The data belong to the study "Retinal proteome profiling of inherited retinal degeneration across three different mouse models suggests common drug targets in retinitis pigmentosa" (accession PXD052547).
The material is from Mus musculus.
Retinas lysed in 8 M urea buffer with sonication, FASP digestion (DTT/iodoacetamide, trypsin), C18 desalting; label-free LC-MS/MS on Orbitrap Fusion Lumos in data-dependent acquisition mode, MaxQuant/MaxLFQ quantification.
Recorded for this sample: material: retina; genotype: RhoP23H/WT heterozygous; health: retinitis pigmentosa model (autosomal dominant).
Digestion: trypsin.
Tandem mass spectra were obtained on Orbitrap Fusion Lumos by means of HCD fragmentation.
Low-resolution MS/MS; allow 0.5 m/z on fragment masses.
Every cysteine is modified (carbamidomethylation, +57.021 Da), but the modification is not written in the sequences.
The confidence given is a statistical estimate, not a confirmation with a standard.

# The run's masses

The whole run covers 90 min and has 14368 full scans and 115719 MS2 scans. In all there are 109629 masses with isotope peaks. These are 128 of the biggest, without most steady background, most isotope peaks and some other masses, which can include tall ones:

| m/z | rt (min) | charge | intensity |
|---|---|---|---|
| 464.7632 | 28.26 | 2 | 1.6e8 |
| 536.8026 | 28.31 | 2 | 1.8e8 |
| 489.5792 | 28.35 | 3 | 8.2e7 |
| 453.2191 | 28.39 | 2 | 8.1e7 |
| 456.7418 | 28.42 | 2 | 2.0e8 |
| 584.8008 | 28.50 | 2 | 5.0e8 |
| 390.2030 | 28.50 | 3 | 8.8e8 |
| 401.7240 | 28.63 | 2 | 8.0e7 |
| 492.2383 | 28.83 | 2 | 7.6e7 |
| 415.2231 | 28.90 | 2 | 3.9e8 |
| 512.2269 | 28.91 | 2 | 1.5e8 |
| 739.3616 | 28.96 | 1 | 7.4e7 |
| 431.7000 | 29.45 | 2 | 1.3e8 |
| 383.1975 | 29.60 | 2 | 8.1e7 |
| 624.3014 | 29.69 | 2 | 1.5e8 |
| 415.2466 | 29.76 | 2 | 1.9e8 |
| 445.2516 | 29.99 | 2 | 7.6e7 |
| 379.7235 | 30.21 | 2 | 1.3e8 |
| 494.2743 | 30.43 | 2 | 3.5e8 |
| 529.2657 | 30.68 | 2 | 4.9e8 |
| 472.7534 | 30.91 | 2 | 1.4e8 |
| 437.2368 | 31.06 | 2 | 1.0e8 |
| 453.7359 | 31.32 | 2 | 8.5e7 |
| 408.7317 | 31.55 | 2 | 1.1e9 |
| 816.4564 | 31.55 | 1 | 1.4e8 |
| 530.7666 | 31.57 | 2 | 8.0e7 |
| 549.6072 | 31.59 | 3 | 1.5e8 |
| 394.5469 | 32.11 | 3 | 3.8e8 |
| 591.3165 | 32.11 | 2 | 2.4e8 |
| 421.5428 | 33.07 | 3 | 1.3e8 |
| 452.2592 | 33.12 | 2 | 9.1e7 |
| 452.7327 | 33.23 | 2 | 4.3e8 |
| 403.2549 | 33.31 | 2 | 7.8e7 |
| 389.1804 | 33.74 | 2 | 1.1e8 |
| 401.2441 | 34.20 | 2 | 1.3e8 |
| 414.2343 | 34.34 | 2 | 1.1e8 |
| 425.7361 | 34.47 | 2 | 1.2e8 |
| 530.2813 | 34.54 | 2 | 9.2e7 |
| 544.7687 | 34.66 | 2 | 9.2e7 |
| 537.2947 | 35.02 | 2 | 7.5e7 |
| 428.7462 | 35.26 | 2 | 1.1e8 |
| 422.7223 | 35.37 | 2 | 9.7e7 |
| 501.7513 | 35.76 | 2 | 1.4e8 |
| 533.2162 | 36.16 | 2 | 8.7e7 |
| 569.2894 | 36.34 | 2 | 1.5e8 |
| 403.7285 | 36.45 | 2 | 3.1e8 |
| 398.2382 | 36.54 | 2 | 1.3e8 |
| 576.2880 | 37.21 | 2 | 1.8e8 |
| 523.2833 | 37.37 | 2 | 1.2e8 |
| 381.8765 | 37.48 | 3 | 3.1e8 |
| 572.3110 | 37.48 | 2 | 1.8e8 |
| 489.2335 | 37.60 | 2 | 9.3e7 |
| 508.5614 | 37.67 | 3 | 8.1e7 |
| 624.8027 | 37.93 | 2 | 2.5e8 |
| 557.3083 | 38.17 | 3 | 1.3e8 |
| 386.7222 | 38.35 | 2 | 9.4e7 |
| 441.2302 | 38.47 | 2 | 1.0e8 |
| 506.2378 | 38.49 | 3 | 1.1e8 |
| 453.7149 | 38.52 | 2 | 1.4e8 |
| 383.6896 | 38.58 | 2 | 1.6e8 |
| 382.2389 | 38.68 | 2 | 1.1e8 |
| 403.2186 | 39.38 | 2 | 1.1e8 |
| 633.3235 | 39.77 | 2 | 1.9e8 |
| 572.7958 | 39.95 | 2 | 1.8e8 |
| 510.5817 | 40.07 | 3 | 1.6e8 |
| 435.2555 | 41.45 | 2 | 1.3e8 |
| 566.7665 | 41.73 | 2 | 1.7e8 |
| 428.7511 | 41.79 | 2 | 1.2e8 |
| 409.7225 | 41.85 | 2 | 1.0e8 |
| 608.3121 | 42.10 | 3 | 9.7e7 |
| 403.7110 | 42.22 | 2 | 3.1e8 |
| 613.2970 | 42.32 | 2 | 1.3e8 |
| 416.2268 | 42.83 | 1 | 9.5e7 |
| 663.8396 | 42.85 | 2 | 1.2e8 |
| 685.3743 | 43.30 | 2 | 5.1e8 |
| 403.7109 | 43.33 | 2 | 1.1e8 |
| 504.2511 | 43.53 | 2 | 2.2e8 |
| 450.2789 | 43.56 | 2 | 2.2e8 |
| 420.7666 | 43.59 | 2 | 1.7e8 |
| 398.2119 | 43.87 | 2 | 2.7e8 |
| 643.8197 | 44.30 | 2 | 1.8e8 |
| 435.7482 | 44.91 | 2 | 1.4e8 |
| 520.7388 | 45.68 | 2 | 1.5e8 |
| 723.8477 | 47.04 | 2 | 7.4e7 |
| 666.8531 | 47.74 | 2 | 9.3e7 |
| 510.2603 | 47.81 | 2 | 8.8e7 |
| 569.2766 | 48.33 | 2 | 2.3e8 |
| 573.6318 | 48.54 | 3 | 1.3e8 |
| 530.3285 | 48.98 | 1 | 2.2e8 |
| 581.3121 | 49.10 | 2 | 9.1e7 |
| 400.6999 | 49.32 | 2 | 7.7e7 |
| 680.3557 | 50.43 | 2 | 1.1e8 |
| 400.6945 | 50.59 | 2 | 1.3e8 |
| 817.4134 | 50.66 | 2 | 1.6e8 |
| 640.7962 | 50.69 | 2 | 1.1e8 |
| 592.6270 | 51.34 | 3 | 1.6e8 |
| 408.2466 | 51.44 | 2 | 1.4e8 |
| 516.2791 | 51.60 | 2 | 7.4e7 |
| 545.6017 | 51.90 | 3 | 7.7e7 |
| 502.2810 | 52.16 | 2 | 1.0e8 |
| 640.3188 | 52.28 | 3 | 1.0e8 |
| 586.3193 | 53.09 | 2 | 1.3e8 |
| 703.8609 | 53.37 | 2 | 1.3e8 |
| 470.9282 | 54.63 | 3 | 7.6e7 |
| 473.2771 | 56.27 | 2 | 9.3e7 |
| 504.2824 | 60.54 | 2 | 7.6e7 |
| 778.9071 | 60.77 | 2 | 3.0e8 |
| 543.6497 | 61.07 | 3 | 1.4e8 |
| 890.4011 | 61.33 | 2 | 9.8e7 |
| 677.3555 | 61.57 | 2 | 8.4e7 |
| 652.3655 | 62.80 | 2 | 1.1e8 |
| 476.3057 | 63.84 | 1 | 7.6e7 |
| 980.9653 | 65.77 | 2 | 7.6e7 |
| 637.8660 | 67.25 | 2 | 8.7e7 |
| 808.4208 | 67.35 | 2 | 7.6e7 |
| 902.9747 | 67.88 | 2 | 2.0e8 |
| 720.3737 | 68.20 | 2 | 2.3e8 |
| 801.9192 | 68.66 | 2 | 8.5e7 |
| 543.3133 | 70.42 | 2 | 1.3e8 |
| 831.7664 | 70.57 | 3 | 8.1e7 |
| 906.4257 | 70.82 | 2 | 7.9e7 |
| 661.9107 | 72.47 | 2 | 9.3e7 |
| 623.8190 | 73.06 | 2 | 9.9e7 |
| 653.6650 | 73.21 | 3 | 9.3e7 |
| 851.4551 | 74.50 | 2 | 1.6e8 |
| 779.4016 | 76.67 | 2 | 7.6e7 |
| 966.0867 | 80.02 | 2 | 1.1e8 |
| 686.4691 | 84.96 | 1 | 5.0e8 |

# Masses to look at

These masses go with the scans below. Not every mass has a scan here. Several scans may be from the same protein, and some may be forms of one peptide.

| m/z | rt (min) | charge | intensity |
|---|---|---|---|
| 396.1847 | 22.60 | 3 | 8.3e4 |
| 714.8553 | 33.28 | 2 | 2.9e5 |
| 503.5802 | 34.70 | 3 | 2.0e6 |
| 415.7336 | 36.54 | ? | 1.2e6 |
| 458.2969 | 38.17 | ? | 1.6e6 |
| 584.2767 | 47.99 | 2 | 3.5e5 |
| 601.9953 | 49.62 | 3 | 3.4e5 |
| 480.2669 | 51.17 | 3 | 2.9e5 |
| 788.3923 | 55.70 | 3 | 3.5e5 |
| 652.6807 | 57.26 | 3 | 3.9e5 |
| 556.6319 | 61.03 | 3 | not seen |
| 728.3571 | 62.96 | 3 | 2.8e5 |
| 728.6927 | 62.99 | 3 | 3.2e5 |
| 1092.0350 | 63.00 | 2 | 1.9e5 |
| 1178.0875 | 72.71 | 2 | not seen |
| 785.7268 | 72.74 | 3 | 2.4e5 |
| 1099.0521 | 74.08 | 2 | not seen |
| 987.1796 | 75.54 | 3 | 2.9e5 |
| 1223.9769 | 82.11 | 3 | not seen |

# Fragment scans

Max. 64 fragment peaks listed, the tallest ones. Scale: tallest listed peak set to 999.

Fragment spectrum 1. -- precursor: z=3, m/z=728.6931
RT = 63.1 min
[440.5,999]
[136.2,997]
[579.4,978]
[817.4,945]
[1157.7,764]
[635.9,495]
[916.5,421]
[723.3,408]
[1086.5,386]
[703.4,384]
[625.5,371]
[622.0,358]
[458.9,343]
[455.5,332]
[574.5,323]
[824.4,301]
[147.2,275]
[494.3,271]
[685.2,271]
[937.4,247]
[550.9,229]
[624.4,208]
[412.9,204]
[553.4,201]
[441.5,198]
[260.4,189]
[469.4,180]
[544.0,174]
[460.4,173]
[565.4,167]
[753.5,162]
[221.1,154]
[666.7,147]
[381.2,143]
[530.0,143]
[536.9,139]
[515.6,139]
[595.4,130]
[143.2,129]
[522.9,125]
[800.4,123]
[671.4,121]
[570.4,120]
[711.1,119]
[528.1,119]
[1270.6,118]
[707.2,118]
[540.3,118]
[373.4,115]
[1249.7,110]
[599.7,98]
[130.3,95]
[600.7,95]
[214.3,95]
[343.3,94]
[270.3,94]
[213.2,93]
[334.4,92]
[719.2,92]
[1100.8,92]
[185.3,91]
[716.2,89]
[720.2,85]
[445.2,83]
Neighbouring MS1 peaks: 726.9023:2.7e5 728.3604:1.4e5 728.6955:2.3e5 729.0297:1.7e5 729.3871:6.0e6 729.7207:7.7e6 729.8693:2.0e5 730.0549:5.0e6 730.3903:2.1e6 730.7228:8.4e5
Identified fragments: 440.5: y4+ | 635.9: y12++ | 624.4: y6+ | 553.4: y5+ | 441.5: y4+ M+1 | 753.5: y7+ | 1270.6: y12+ | 214.3: a2+ | 343.3: y3+ | 716.2: b13++
Best candidate: QLQEETSPDGIMTEALPPAR at M+1 (weak, 50%) / Q[+0.9840]LQEETSPDGIMTEALPPAR (very weak, 5%)
Source protein: NADH dehydrogenase [ubiquinone] 1 beta subcomplex subunit 9 (Ndufb9, Q9CQJ8), if the peptide is right

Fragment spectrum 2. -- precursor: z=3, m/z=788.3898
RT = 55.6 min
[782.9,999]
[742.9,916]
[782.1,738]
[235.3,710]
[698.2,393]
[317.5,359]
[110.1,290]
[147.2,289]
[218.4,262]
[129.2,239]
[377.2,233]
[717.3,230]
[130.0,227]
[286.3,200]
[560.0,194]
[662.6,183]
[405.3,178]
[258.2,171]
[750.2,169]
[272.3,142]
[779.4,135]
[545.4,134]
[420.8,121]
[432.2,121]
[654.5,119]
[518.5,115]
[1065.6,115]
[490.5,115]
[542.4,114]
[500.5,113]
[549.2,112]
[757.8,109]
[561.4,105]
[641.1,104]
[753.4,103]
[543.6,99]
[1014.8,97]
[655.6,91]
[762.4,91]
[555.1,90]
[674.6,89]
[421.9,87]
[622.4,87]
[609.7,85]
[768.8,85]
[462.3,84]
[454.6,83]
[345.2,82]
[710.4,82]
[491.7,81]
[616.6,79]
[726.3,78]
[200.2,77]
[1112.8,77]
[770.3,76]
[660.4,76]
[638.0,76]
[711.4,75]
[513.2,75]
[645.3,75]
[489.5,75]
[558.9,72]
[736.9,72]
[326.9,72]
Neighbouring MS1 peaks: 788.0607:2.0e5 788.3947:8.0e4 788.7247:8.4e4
Identified fragments: 782.1: parent-H2O+++ | 235.3: b2+ | 698.2: y13++ | 317.5: y3+ | 147.2: y1+ | 218.4: y2+ | 129.2: y1-H2O+ | 377.2: b3-H2O+ | 717.3: y7+ | 545.4: y5+ | 432.2: y4+ | 542.4: b4+ | 1014.8: b18-H2O++ | 762.4: y14++ | 200.2: y2-H2O+ | 660.4: y6+
Best candidate: HPCFIIAEIGQNHQGDIDVAK at M+1 (moderate, 80%) / HPCFIIAEIGQN[+0.9840]HQGDIDVAK (very weak, 5%)
Source protein: N-acetylneuraminate-9-phosphate synthase (Nans, Q99J77)

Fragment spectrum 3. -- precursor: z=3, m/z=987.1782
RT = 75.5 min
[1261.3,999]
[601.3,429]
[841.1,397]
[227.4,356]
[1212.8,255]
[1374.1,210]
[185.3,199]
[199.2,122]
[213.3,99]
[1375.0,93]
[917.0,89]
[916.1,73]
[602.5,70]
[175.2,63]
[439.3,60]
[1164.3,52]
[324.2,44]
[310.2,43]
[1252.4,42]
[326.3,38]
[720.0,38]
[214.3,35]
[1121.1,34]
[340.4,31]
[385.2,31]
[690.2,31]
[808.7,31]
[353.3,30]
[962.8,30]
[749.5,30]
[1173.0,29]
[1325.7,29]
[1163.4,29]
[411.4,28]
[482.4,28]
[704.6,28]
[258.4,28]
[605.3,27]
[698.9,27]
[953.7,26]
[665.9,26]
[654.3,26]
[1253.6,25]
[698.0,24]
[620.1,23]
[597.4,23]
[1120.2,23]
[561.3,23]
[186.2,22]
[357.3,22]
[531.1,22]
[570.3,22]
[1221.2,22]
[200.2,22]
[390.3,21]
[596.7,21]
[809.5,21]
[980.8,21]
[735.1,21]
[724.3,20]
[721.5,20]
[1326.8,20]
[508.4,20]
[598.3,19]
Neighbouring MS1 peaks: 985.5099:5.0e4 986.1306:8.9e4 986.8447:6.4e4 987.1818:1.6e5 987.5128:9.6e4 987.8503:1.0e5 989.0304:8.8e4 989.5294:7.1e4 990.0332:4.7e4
Identified fragments: no assignments
Best candidate: unidentified

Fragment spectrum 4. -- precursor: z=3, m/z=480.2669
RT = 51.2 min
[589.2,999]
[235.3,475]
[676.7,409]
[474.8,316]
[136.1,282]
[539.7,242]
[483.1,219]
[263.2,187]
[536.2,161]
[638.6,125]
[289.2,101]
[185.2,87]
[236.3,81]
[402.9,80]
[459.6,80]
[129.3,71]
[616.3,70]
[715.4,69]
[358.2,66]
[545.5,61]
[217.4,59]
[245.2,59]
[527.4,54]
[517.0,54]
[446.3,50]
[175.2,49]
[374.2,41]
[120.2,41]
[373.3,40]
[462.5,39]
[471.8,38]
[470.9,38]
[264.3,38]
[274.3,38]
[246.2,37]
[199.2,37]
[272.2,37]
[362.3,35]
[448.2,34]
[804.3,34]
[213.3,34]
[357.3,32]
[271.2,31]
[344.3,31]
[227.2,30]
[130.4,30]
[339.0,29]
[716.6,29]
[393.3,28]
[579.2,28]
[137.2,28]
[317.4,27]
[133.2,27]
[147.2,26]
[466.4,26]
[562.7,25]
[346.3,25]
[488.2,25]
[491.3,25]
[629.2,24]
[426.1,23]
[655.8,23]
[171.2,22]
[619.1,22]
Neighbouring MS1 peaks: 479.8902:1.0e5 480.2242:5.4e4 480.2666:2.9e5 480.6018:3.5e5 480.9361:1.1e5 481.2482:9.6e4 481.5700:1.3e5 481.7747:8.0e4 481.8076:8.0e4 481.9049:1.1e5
Identified fragments: 589.2: y10++ | 235.3: a2+ | 676.7: y6+ | 136.1: imm. Y | 539.7: y9++ | 483.1: y8++ | 263.2: b2+ | 638.6: y11++ | 245.2: b2-H2O+ | 175.2: y1+ | 120.2: imm. F | 362.3: b3+ | 357.3: y3-H2O+ | 344.3: b3-H2O+
Best candidate: YVVICKPFGSIR (very strong, 99%)
Source protein: Short-wave-sensitive opsin 1 (Opn1sw, P51491)

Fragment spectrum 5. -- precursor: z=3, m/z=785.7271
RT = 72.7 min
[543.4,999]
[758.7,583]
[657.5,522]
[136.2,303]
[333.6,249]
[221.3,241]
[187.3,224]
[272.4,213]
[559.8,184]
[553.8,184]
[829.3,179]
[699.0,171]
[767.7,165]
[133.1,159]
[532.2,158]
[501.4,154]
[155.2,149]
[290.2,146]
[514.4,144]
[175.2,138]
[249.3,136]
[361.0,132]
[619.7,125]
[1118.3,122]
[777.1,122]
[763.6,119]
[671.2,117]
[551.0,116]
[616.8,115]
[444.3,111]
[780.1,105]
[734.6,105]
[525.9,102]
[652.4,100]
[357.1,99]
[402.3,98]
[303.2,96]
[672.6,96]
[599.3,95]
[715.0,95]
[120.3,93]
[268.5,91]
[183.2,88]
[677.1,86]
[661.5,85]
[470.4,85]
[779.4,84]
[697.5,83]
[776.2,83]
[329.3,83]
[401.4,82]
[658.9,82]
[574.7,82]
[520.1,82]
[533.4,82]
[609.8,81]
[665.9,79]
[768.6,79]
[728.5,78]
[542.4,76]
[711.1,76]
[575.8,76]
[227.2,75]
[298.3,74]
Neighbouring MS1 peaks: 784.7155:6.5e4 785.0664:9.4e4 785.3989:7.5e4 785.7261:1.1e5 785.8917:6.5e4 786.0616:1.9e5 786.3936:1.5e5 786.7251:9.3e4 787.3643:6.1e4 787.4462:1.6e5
Identified fragments: 543.4: y5+ | 758.7: y7+ | 657.5: y6+ | 136.2: imm. Y | 272.4: y5++ | 559.8: y10++ | 532.2: b5+ | 155.2: b2+ | 514.4: b5-H2O+ | 175.2: y1+ | 619.7: b12++ | 777.1: y14++ | 616.8: y11++ | 780.1: parent-H2O+++ | 329.3: y6++
Best candidate: GPITYSLAGTYICEATNPIGTR (very strong, 99%)
Source protein: Nectin-1 (Nectin1, Q9JKF6)

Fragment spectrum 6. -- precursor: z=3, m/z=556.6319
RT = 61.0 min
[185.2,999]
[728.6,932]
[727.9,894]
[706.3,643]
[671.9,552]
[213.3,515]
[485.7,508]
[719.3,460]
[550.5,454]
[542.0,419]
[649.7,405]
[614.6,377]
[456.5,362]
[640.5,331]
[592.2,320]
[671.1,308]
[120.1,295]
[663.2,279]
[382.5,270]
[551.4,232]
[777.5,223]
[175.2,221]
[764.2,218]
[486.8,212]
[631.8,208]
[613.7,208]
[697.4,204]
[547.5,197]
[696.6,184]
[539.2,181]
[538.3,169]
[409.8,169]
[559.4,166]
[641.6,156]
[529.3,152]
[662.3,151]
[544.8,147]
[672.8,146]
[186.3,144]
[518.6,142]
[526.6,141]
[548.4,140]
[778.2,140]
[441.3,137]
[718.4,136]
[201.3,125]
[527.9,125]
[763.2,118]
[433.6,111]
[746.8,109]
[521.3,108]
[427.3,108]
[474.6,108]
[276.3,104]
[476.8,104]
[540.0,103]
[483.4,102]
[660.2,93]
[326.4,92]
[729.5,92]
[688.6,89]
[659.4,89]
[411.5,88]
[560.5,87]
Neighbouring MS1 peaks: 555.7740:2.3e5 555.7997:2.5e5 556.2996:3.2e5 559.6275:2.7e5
Identified fragments: no assignments
Best candidate: unassigned

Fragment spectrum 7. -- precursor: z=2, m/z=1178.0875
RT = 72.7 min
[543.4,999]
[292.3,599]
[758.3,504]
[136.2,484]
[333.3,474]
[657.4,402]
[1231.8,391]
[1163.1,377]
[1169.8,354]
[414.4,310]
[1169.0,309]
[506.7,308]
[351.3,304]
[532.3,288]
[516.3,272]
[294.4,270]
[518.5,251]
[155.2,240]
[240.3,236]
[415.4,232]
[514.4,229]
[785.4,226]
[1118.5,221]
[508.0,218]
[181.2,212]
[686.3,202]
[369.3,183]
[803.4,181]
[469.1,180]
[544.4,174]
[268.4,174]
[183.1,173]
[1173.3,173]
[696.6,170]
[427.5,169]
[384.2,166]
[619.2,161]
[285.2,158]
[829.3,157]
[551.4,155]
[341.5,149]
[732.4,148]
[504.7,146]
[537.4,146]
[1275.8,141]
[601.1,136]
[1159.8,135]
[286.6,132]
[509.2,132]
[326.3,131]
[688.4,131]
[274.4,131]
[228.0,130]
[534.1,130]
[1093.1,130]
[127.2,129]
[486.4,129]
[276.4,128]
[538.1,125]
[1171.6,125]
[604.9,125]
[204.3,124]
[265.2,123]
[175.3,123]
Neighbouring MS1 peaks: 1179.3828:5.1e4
The same neutral mass as scan 5, in a different charge state and at about the same time. The peaks in common include that scan's b2+, b5+, y1+, y5+, y6+ and y7+.
Identified fragments: 543.4: y5+ | 758.3: y7+ | 136.2: imm. Y | 333.3: y3+ | 657.4: y6+ | 1231.8: y11+ | 1169.0: parent-H2O++ | 351.3: b4-H2O+ | 532.3: b5+ | 155.2: b2+ | 240.3: a3+ | 514.4: b5-H2O+ | 785.4: b8-H2O+ | 1118.5: y10+ | 369.3: b4+ | 803.4: b8+ | 544.4: y5+ M+1 | 268.4: b3+ | 619.2: b6+ | 829.3: y8+ | 732.4: b7+ | 127.2: a2+ | 276.4: y2+ | 175.3: y1+
Best candidate: GPITYSLAGTYICEATNPIGTR (very strong, 99%)
Source protein: Nectin-1 (Nectin1, Q9JKF6)

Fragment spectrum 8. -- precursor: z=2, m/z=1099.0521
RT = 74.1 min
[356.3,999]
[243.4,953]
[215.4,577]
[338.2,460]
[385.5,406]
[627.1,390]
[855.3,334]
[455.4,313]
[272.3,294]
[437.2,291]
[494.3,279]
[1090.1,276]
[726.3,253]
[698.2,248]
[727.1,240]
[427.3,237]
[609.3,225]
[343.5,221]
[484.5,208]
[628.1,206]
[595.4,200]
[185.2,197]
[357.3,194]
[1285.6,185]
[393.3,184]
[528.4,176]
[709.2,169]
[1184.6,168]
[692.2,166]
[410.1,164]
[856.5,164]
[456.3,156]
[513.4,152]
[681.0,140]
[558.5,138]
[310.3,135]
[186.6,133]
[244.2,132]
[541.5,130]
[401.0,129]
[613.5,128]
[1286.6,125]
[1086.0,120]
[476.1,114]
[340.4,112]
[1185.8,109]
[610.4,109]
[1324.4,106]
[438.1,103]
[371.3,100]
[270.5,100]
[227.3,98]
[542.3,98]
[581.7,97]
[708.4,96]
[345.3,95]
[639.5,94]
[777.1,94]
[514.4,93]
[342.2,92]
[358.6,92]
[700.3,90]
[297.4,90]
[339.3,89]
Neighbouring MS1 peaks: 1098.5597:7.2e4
Identified fragments: 356.3: b3+ | 243.4: b2+ | 215.4: a2+ | 338.2: b3-H2O+ | 627.1: b6+ | 855.3: y7+ | 455.4: b4+ | 437.2: b4-H2O+ | 494.3: y4+ or b5-H2O+ | 726.3: b7+ | 427.3: a4+ | 609.3: b6-H2O+ | 484.5: a5+ | 628.1: b6+ M+1 | 595.4: y5+ | 357.3: b3+ M+1 | 1285.6: y11+ | 393.3: y3+ | 1184.6: y10+ | 856.5: y7+ M+1 | 1286.6: y11+ M+1 | 1185.8: y10+ M+1 | 610.4: b6-H2O+ M+1 | 438.1: b4-H2O+ M+1 | 708.4: b7-H2O+
Best candidate: EILVGDVGQTVDDPYTTFVK at M+1 (moderate, 70%) / EILVGDVGQ[+0.9840]TVDDPYTTFVK (very weak, 15%)
The 1 Da shift has two readings: isotope or deamidation.
Source protein: Cofilin-1 (Cfl1, P18760)

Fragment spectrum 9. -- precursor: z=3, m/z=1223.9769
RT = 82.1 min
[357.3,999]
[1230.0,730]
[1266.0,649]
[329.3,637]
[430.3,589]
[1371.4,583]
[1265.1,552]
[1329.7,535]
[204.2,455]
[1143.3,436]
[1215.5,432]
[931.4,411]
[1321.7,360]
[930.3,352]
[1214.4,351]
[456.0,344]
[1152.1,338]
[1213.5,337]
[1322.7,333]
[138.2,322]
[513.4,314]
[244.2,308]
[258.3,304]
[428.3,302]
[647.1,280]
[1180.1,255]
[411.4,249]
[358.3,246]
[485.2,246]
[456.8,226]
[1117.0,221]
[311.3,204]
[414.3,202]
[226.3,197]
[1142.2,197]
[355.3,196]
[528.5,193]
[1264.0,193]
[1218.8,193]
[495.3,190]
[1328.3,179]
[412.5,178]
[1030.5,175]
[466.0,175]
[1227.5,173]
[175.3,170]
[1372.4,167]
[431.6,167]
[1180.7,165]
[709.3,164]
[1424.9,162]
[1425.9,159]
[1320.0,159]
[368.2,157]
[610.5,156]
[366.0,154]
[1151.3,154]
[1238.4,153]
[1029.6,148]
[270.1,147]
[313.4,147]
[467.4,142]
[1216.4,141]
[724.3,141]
Identified fragments: 357.3: b4+ | 430.3: y4+ | 1265.1: b26++ | 1143.3: y33+++ | 1321.7: b27++ | 930.3: y8+ | 456.0: b5+ | 1213.5: y11+ | 513.4: b6+ | 244.2: b3+ | 647.1: y6+ | 1180.1: b24++ | 358.3: b4+ M+1 | 1142.2: b23-H2O++ | 495.3: b6-H2O+ | 466.0: y8++ | 175.3: y1+ | 709.3: b8+ | 610.5: b7+ | 1151.3: b23++ | 1029.6: y9+
Best candidate: VSGLVGPVNPAACRPAELLAQEAGVALVPWGCPGTR (strong, 90%)
Source protein: Retinal guanylyl cyclase 1 (Gucy2e, P52785)

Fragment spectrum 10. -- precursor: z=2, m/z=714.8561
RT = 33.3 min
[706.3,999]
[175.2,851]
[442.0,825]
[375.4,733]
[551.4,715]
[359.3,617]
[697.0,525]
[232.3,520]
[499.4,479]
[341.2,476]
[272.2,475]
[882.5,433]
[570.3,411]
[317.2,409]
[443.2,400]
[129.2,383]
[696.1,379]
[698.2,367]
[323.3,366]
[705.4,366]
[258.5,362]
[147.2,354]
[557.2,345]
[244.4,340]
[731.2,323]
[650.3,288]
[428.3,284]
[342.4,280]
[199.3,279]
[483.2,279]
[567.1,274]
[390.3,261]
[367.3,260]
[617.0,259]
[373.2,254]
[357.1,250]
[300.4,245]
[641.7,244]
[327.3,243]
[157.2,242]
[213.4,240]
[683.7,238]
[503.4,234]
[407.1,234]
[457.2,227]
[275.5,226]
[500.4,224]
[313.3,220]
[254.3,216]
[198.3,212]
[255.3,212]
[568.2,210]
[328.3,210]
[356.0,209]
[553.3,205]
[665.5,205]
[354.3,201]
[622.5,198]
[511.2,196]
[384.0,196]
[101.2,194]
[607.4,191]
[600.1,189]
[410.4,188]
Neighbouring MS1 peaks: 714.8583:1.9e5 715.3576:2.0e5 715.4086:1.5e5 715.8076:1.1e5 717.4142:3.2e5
Identified fragments: 706.3: parent-H2O++ | 175.2: y1+ | 375.4: y3+ | 359.3: y6++ | 317.2: b2+ | 129.2: a1+ | 557.2: y11++ | 483.2: a4+ | 157.2: y1-H2O+ | 511.2: b4+ | 607.4: b6-H2O+
Best candidate: RCPPGGSVQDSLR (strong, 95%)
Source protein: Retinal guanylyl cyclase 1 (Gucy2e, P52785)

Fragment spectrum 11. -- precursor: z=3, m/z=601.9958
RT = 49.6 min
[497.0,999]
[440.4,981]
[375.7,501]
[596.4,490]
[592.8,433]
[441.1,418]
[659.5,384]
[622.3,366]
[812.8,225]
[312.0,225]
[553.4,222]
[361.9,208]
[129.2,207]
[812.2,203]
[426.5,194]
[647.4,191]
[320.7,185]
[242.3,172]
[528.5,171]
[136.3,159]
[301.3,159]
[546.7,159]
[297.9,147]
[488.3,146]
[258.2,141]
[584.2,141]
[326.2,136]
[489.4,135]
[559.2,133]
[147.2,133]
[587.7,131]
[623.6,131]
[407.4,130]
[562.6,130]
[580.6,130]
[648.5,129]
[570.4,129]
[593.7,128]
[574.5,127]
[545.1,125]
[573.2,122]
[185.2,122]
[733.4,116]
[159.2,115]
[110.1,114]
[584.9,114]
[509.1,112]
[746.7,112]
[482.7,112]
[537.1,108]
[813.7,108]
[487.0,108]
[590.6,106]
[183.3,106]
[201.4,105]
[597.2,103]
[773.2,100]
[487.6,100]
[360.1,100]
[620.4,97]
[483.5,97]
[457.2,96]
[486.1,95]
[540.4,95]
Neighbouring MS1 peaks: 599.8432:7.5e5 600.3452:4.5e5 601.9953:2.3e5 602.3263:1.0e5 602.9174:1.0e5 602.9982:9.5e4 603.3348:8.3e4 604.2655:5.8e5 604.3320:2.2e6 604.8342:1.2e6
Identified fragments: 497.0: b8++ | 440.4: b7++ | 375.7: b6++ | 596.4: parent-H2O+++ | 592.8: b10-H2O++ | 659.5: b11++ | 622.3: b5+ | 129.2: a1+ or y1-H2O+ | 147.2: y1+ | 733.4: b6-NH3+ | 110.1: imm. H | 773.2: b13++
Best candidate: RAQEHQELPLDLNLK (very strong, 99%)
Source protein: Retinal guanylyl cyclase 1 (Gucy2e, P52785)

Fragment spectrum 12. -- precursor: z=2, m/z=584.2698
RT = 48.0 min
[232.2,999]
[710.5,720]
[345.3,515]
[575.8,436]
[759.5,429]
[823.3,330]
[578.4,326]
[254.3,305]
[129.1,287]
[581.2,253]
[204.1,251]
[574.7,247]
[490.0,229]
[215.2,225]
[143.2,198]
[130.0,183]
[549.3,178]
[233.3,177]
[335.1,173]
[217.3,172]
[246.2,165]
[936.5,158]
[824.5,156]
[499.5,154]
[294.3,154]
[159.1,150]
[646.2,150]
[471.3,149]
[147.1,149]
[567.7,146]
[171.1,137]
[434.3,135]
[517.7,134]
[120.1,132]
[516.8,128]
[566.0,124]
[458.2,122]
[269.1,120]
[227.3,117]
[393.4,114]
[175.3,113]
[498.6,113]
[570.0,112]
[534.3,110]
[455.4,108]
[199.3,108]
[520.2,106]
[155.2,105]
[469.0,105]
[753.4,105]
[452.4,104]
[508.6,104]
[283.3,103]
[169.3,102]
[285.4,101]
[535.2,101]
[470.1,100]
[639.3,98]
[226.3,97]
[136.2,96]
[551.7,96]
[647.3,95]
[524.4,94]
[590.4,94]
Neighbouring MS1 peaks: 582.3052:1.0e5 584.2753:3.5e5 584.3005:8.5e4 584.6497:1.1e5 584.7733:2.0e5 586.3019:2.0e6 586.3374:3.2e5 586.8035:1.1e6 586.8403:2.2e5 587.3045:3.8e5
Identified fragments: 232.2: b2+ | 710.5: y5+ | 345.3: b3+ | 823.3: y6+ | 581.2: y4+ | 204.1: a2+ | 335.1: y2+ | 936.5: y7+ | 824.5: y6+ M+1 | 434.3: y3+ | 458.2: b4+ | 175.3: y1+ | 469.0: y7++
Best candidate: ACILEM[+15.9949]VCR (very strong, 99%)
Source protein: Short-wave-sensitive opsin 1 (Opn1sw, P51491)

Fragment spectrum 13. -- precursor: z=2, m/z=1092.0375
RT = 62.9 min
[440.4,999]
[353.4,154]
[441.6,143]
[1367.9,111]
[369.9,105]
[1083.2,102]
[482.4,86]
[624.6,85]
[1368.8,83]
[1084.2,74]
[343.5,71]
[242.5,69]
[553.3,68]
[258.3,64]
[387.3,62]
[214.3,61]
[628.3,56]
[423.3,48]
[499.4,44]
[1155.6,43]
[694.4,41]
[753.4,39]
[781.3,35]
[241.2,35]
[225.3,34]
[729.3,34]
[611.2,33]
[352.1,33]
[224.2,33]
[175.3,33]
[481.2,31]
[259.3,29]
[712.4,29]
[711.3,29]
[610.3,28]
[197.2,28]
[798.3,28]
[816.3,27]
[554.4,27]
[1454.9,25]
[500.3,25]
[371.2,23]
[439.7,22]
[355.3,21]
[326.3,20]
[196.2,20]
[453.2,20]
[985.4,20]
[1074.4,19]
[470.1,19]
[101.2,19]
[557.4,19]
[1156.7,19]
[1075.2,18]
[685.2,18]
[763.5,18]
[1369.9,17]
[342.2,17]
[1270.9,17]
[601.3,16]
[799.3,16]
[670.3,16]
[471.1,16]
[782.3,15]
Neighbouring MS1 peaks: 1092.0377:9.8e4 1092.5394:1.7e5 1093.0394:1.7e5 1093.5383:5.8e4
Identified fragments: 440.4: y4+ | 353.4: b3-NH3+ | 441.6: y4+ M+1 | 1367.9: y13+ | 1083.2: parent-H2O++ | 482.4: b4-NH3+ | 624.6: y6+ | 1368.8: y13+ M+1 | 343.5: y3+ | 242.5: b2+ | 553.3: y5+ | 214.3: a2+ | 628.3: b5+ | 423.3: y4-NH3+ | 499.4: b4+ | 1155.6: y11+ | 753.4: y7+ | 225.3: b2-NH3+ | 729.3: b6+ | 611.2: b5-NH3+ | 352.1: b3-H2O+ | 224.2: b2-H2O+ | 175.3: y1+ | 481.2: b4-H2O+ | 712.4: b6-NH3+ | 711.3: b6-H2O+ | 610.3: b5-H2O+ | 798.3: b7-H2O+ | 816.3: b7+ | 554.4: y5+ M+1 | 1454.9: y14+ | 326.3: y3-NH3+ | 1156.7: y11+ M+1 | 799.3: b7-H2O+ M+1
Best candidate: QLQEETSPDGIMTEALPPAR (very strong, 99%)
Source protein: NADH dehydrogenase [ubiquinone] 1 beta subcomplex subunit 9 (Ndufb9, Q9CQJ8)

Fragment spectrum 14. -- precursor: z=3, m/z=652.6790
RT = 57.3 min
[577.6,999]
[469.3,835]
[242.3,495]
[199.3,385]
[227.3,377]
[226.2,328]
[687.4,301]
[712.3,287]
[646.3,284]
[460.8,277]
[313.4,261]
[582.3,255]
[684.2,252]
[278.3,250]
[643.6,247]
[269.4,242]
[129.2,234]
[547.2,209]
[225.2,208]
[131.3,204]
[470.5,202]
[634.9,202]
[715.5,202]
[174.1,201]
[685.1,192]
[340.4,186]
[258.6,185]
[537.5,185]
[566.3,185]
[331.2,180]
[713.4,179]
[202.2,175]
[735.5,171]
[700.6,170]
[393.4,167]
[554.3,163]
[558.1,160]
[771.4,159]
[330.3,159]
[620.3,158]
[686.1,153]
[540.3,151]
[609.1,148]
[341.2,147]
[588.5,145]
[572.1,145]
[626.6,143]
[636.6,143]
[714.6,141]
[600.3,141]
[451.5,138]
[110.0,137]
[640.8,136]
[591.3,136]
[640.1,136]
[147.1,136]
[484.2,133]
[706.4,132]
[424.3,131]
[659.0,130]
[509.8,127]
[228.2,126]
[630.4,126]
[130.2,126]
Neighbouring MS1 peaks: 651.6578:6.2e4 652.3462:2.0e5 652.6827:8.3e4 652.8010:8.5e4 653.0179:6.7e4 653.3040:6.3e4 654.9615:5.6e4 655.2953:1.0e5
Identified fragments: 469.3: y8++ | 199.3: y3++ | 687.4: y12++ | 712.3: y6+ | 582.3: b5+ | 110.0: imm. H | 484.2: y4+ | 509.8: b9++
Best candidate: KVPEQPPELPQLDSQHL at M+1 (strong, 90%)
Source protein: Nucleobindin-1 (Nucb1, Q02819)

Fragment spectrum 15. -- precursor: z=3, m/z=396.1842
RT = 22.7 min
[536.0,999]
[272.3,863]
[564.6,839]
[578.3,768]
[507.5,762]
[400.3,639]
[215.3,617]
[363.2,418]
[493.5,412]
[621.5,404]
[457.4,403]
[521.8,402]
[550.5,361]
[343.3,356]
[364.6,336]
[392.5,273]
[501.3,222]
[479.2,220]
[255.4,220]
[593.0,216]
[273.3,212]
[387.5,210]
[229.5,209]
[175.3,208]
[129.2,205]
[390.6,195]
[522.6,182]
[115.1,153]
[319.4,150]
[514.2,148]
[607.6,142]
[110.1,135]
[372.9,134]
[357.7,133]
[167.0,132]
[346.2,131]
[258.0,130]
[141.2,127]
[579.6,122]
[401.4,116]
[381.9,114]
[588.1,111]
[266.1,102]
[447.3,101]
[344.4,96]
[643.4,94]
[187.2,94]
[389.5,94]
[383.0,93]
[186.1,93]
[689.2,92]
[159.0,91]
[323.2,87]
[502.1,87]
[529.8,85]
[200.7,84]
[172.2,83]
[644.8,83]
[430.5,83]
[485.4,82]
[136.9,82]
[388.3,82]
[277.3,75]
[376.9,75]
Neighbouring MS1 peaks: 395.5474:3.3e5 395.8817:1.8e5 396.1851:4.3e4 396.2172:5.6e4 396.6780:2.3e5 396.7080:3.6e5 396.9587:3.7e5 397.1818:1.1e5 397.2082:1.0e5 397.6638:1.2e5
Identified fragments: no assignments
Best candidate: not identified

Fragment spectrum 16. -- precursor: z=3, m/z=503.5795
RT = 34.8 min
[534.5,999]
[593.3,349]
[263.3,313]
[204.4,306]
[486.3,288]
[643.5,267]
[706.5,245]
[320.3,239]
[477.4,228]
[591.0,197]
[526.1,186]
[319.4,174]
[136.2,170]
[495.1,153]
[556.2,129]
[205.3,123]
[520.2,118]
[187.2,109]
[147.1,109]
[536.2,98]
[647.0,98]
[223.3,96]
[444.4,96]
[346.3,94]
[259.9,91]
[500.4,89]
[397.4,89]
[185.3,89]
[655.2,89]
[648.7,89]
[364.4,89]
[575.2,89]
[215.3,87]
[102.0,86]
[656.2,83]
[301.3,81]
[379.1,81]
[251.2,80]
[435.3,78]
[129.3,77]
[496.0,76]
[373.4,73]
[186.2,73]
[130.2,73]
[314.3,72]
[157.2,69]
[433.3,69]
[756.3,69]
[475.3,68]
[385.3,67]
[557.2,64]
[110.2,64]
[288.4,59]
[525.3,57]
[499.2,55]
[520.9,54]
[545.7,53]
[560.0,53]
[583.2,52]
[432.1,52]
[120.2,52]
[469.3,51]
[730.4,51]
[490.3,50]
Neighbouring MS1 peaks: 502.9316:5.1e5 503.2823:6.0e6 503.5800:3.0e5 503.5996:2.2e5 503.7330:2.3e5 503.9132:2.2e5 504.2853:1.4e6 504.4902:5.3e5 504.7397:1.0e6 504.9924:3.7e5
Identified fragments: 643.5: b7+ | 147.1: y1+ | 500.4: y4-H2O+ | 301.3: b3+ | 379.1: b8++ | 469.3: y8++
Best candidate: KTAAEAANM[+15.9949]SEELK (moderate, 70%)
Source protein: Myosin, heavy chain 15 (Myh15, E9Q264), if the peptide is right

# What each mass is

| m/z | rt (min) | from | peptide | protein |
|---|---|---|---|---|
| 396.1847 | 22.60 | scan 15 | no label | - |
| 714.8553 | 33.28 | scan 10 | RCPPGGSVQDSLR | Gucy2e |
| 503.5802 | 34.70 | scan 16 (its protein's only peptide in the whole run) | KTAAEAANM[+15.9949]SEELK (uncertain) | Myh15, if the peptide is right (rests on one peptide) |
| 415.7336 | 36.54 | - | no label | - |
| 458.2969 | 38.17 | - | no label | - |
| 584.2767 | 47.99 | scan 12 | ACILEM[+15.9949]VCR | Opn1sw |
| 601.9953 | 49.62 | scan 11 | RAQEHQELPLDLNLK | Gucy2e |
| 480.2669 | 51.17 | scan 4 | YVVICKPFGSIR | Opn1sw |
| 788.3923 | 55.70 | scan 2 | HPCFIIAEIGQNHQGDIDVAK at M+1 (modification uncertain) | Nans |
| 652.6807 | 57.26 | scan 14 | KVPEQPPELPQLDSQHL at M+1 | Nucb1 |
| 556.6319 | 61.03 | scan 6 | no label | - |
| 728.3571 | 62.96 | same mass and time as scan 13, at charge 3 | QLQEETSPDGIMTEALPPAR | Ndufb9 |
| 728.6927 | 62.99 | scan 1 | QLQEETSPDGIMTEALPPAR at M+1 (uncertain) | Ndufb9, if the peptide is right |
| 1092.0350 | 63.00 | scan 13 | QLQEETSPDGIMTEALPPAR | Ndufb9 |
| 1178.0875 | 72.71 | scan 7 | GPITYSLAGTYICEATNPIGTR | Nectin1 |
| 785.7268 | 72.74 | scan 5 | GPITYSLAGTYICEATNPIGTR | Nectin1 |
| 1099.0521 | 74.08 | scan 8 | EILVGDVGQTVDDPYTTFVK at M+1 (uncertain) | Cfl1 |
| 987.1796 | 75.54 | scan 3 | no label | - |
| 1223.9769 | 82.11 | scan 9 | VSGLVGPVNPAACRPAELLAQEAGVALVPWGCPGTR | Gucy2e |

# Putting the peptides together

- Scans 4 and 12: 2 peptides of Short-wave-sensitive opsin 1 (Opn1sw, P51491). These scans cover residues 131-142 and 310-318 of its 346 residues.
- Scans 9, 10 and 11: 3 peptides of Retinal guanylyl cyclase 1 (Gucy2e, P52785). These scans cover residues 124-159 and 317-344 of its 1108 residues.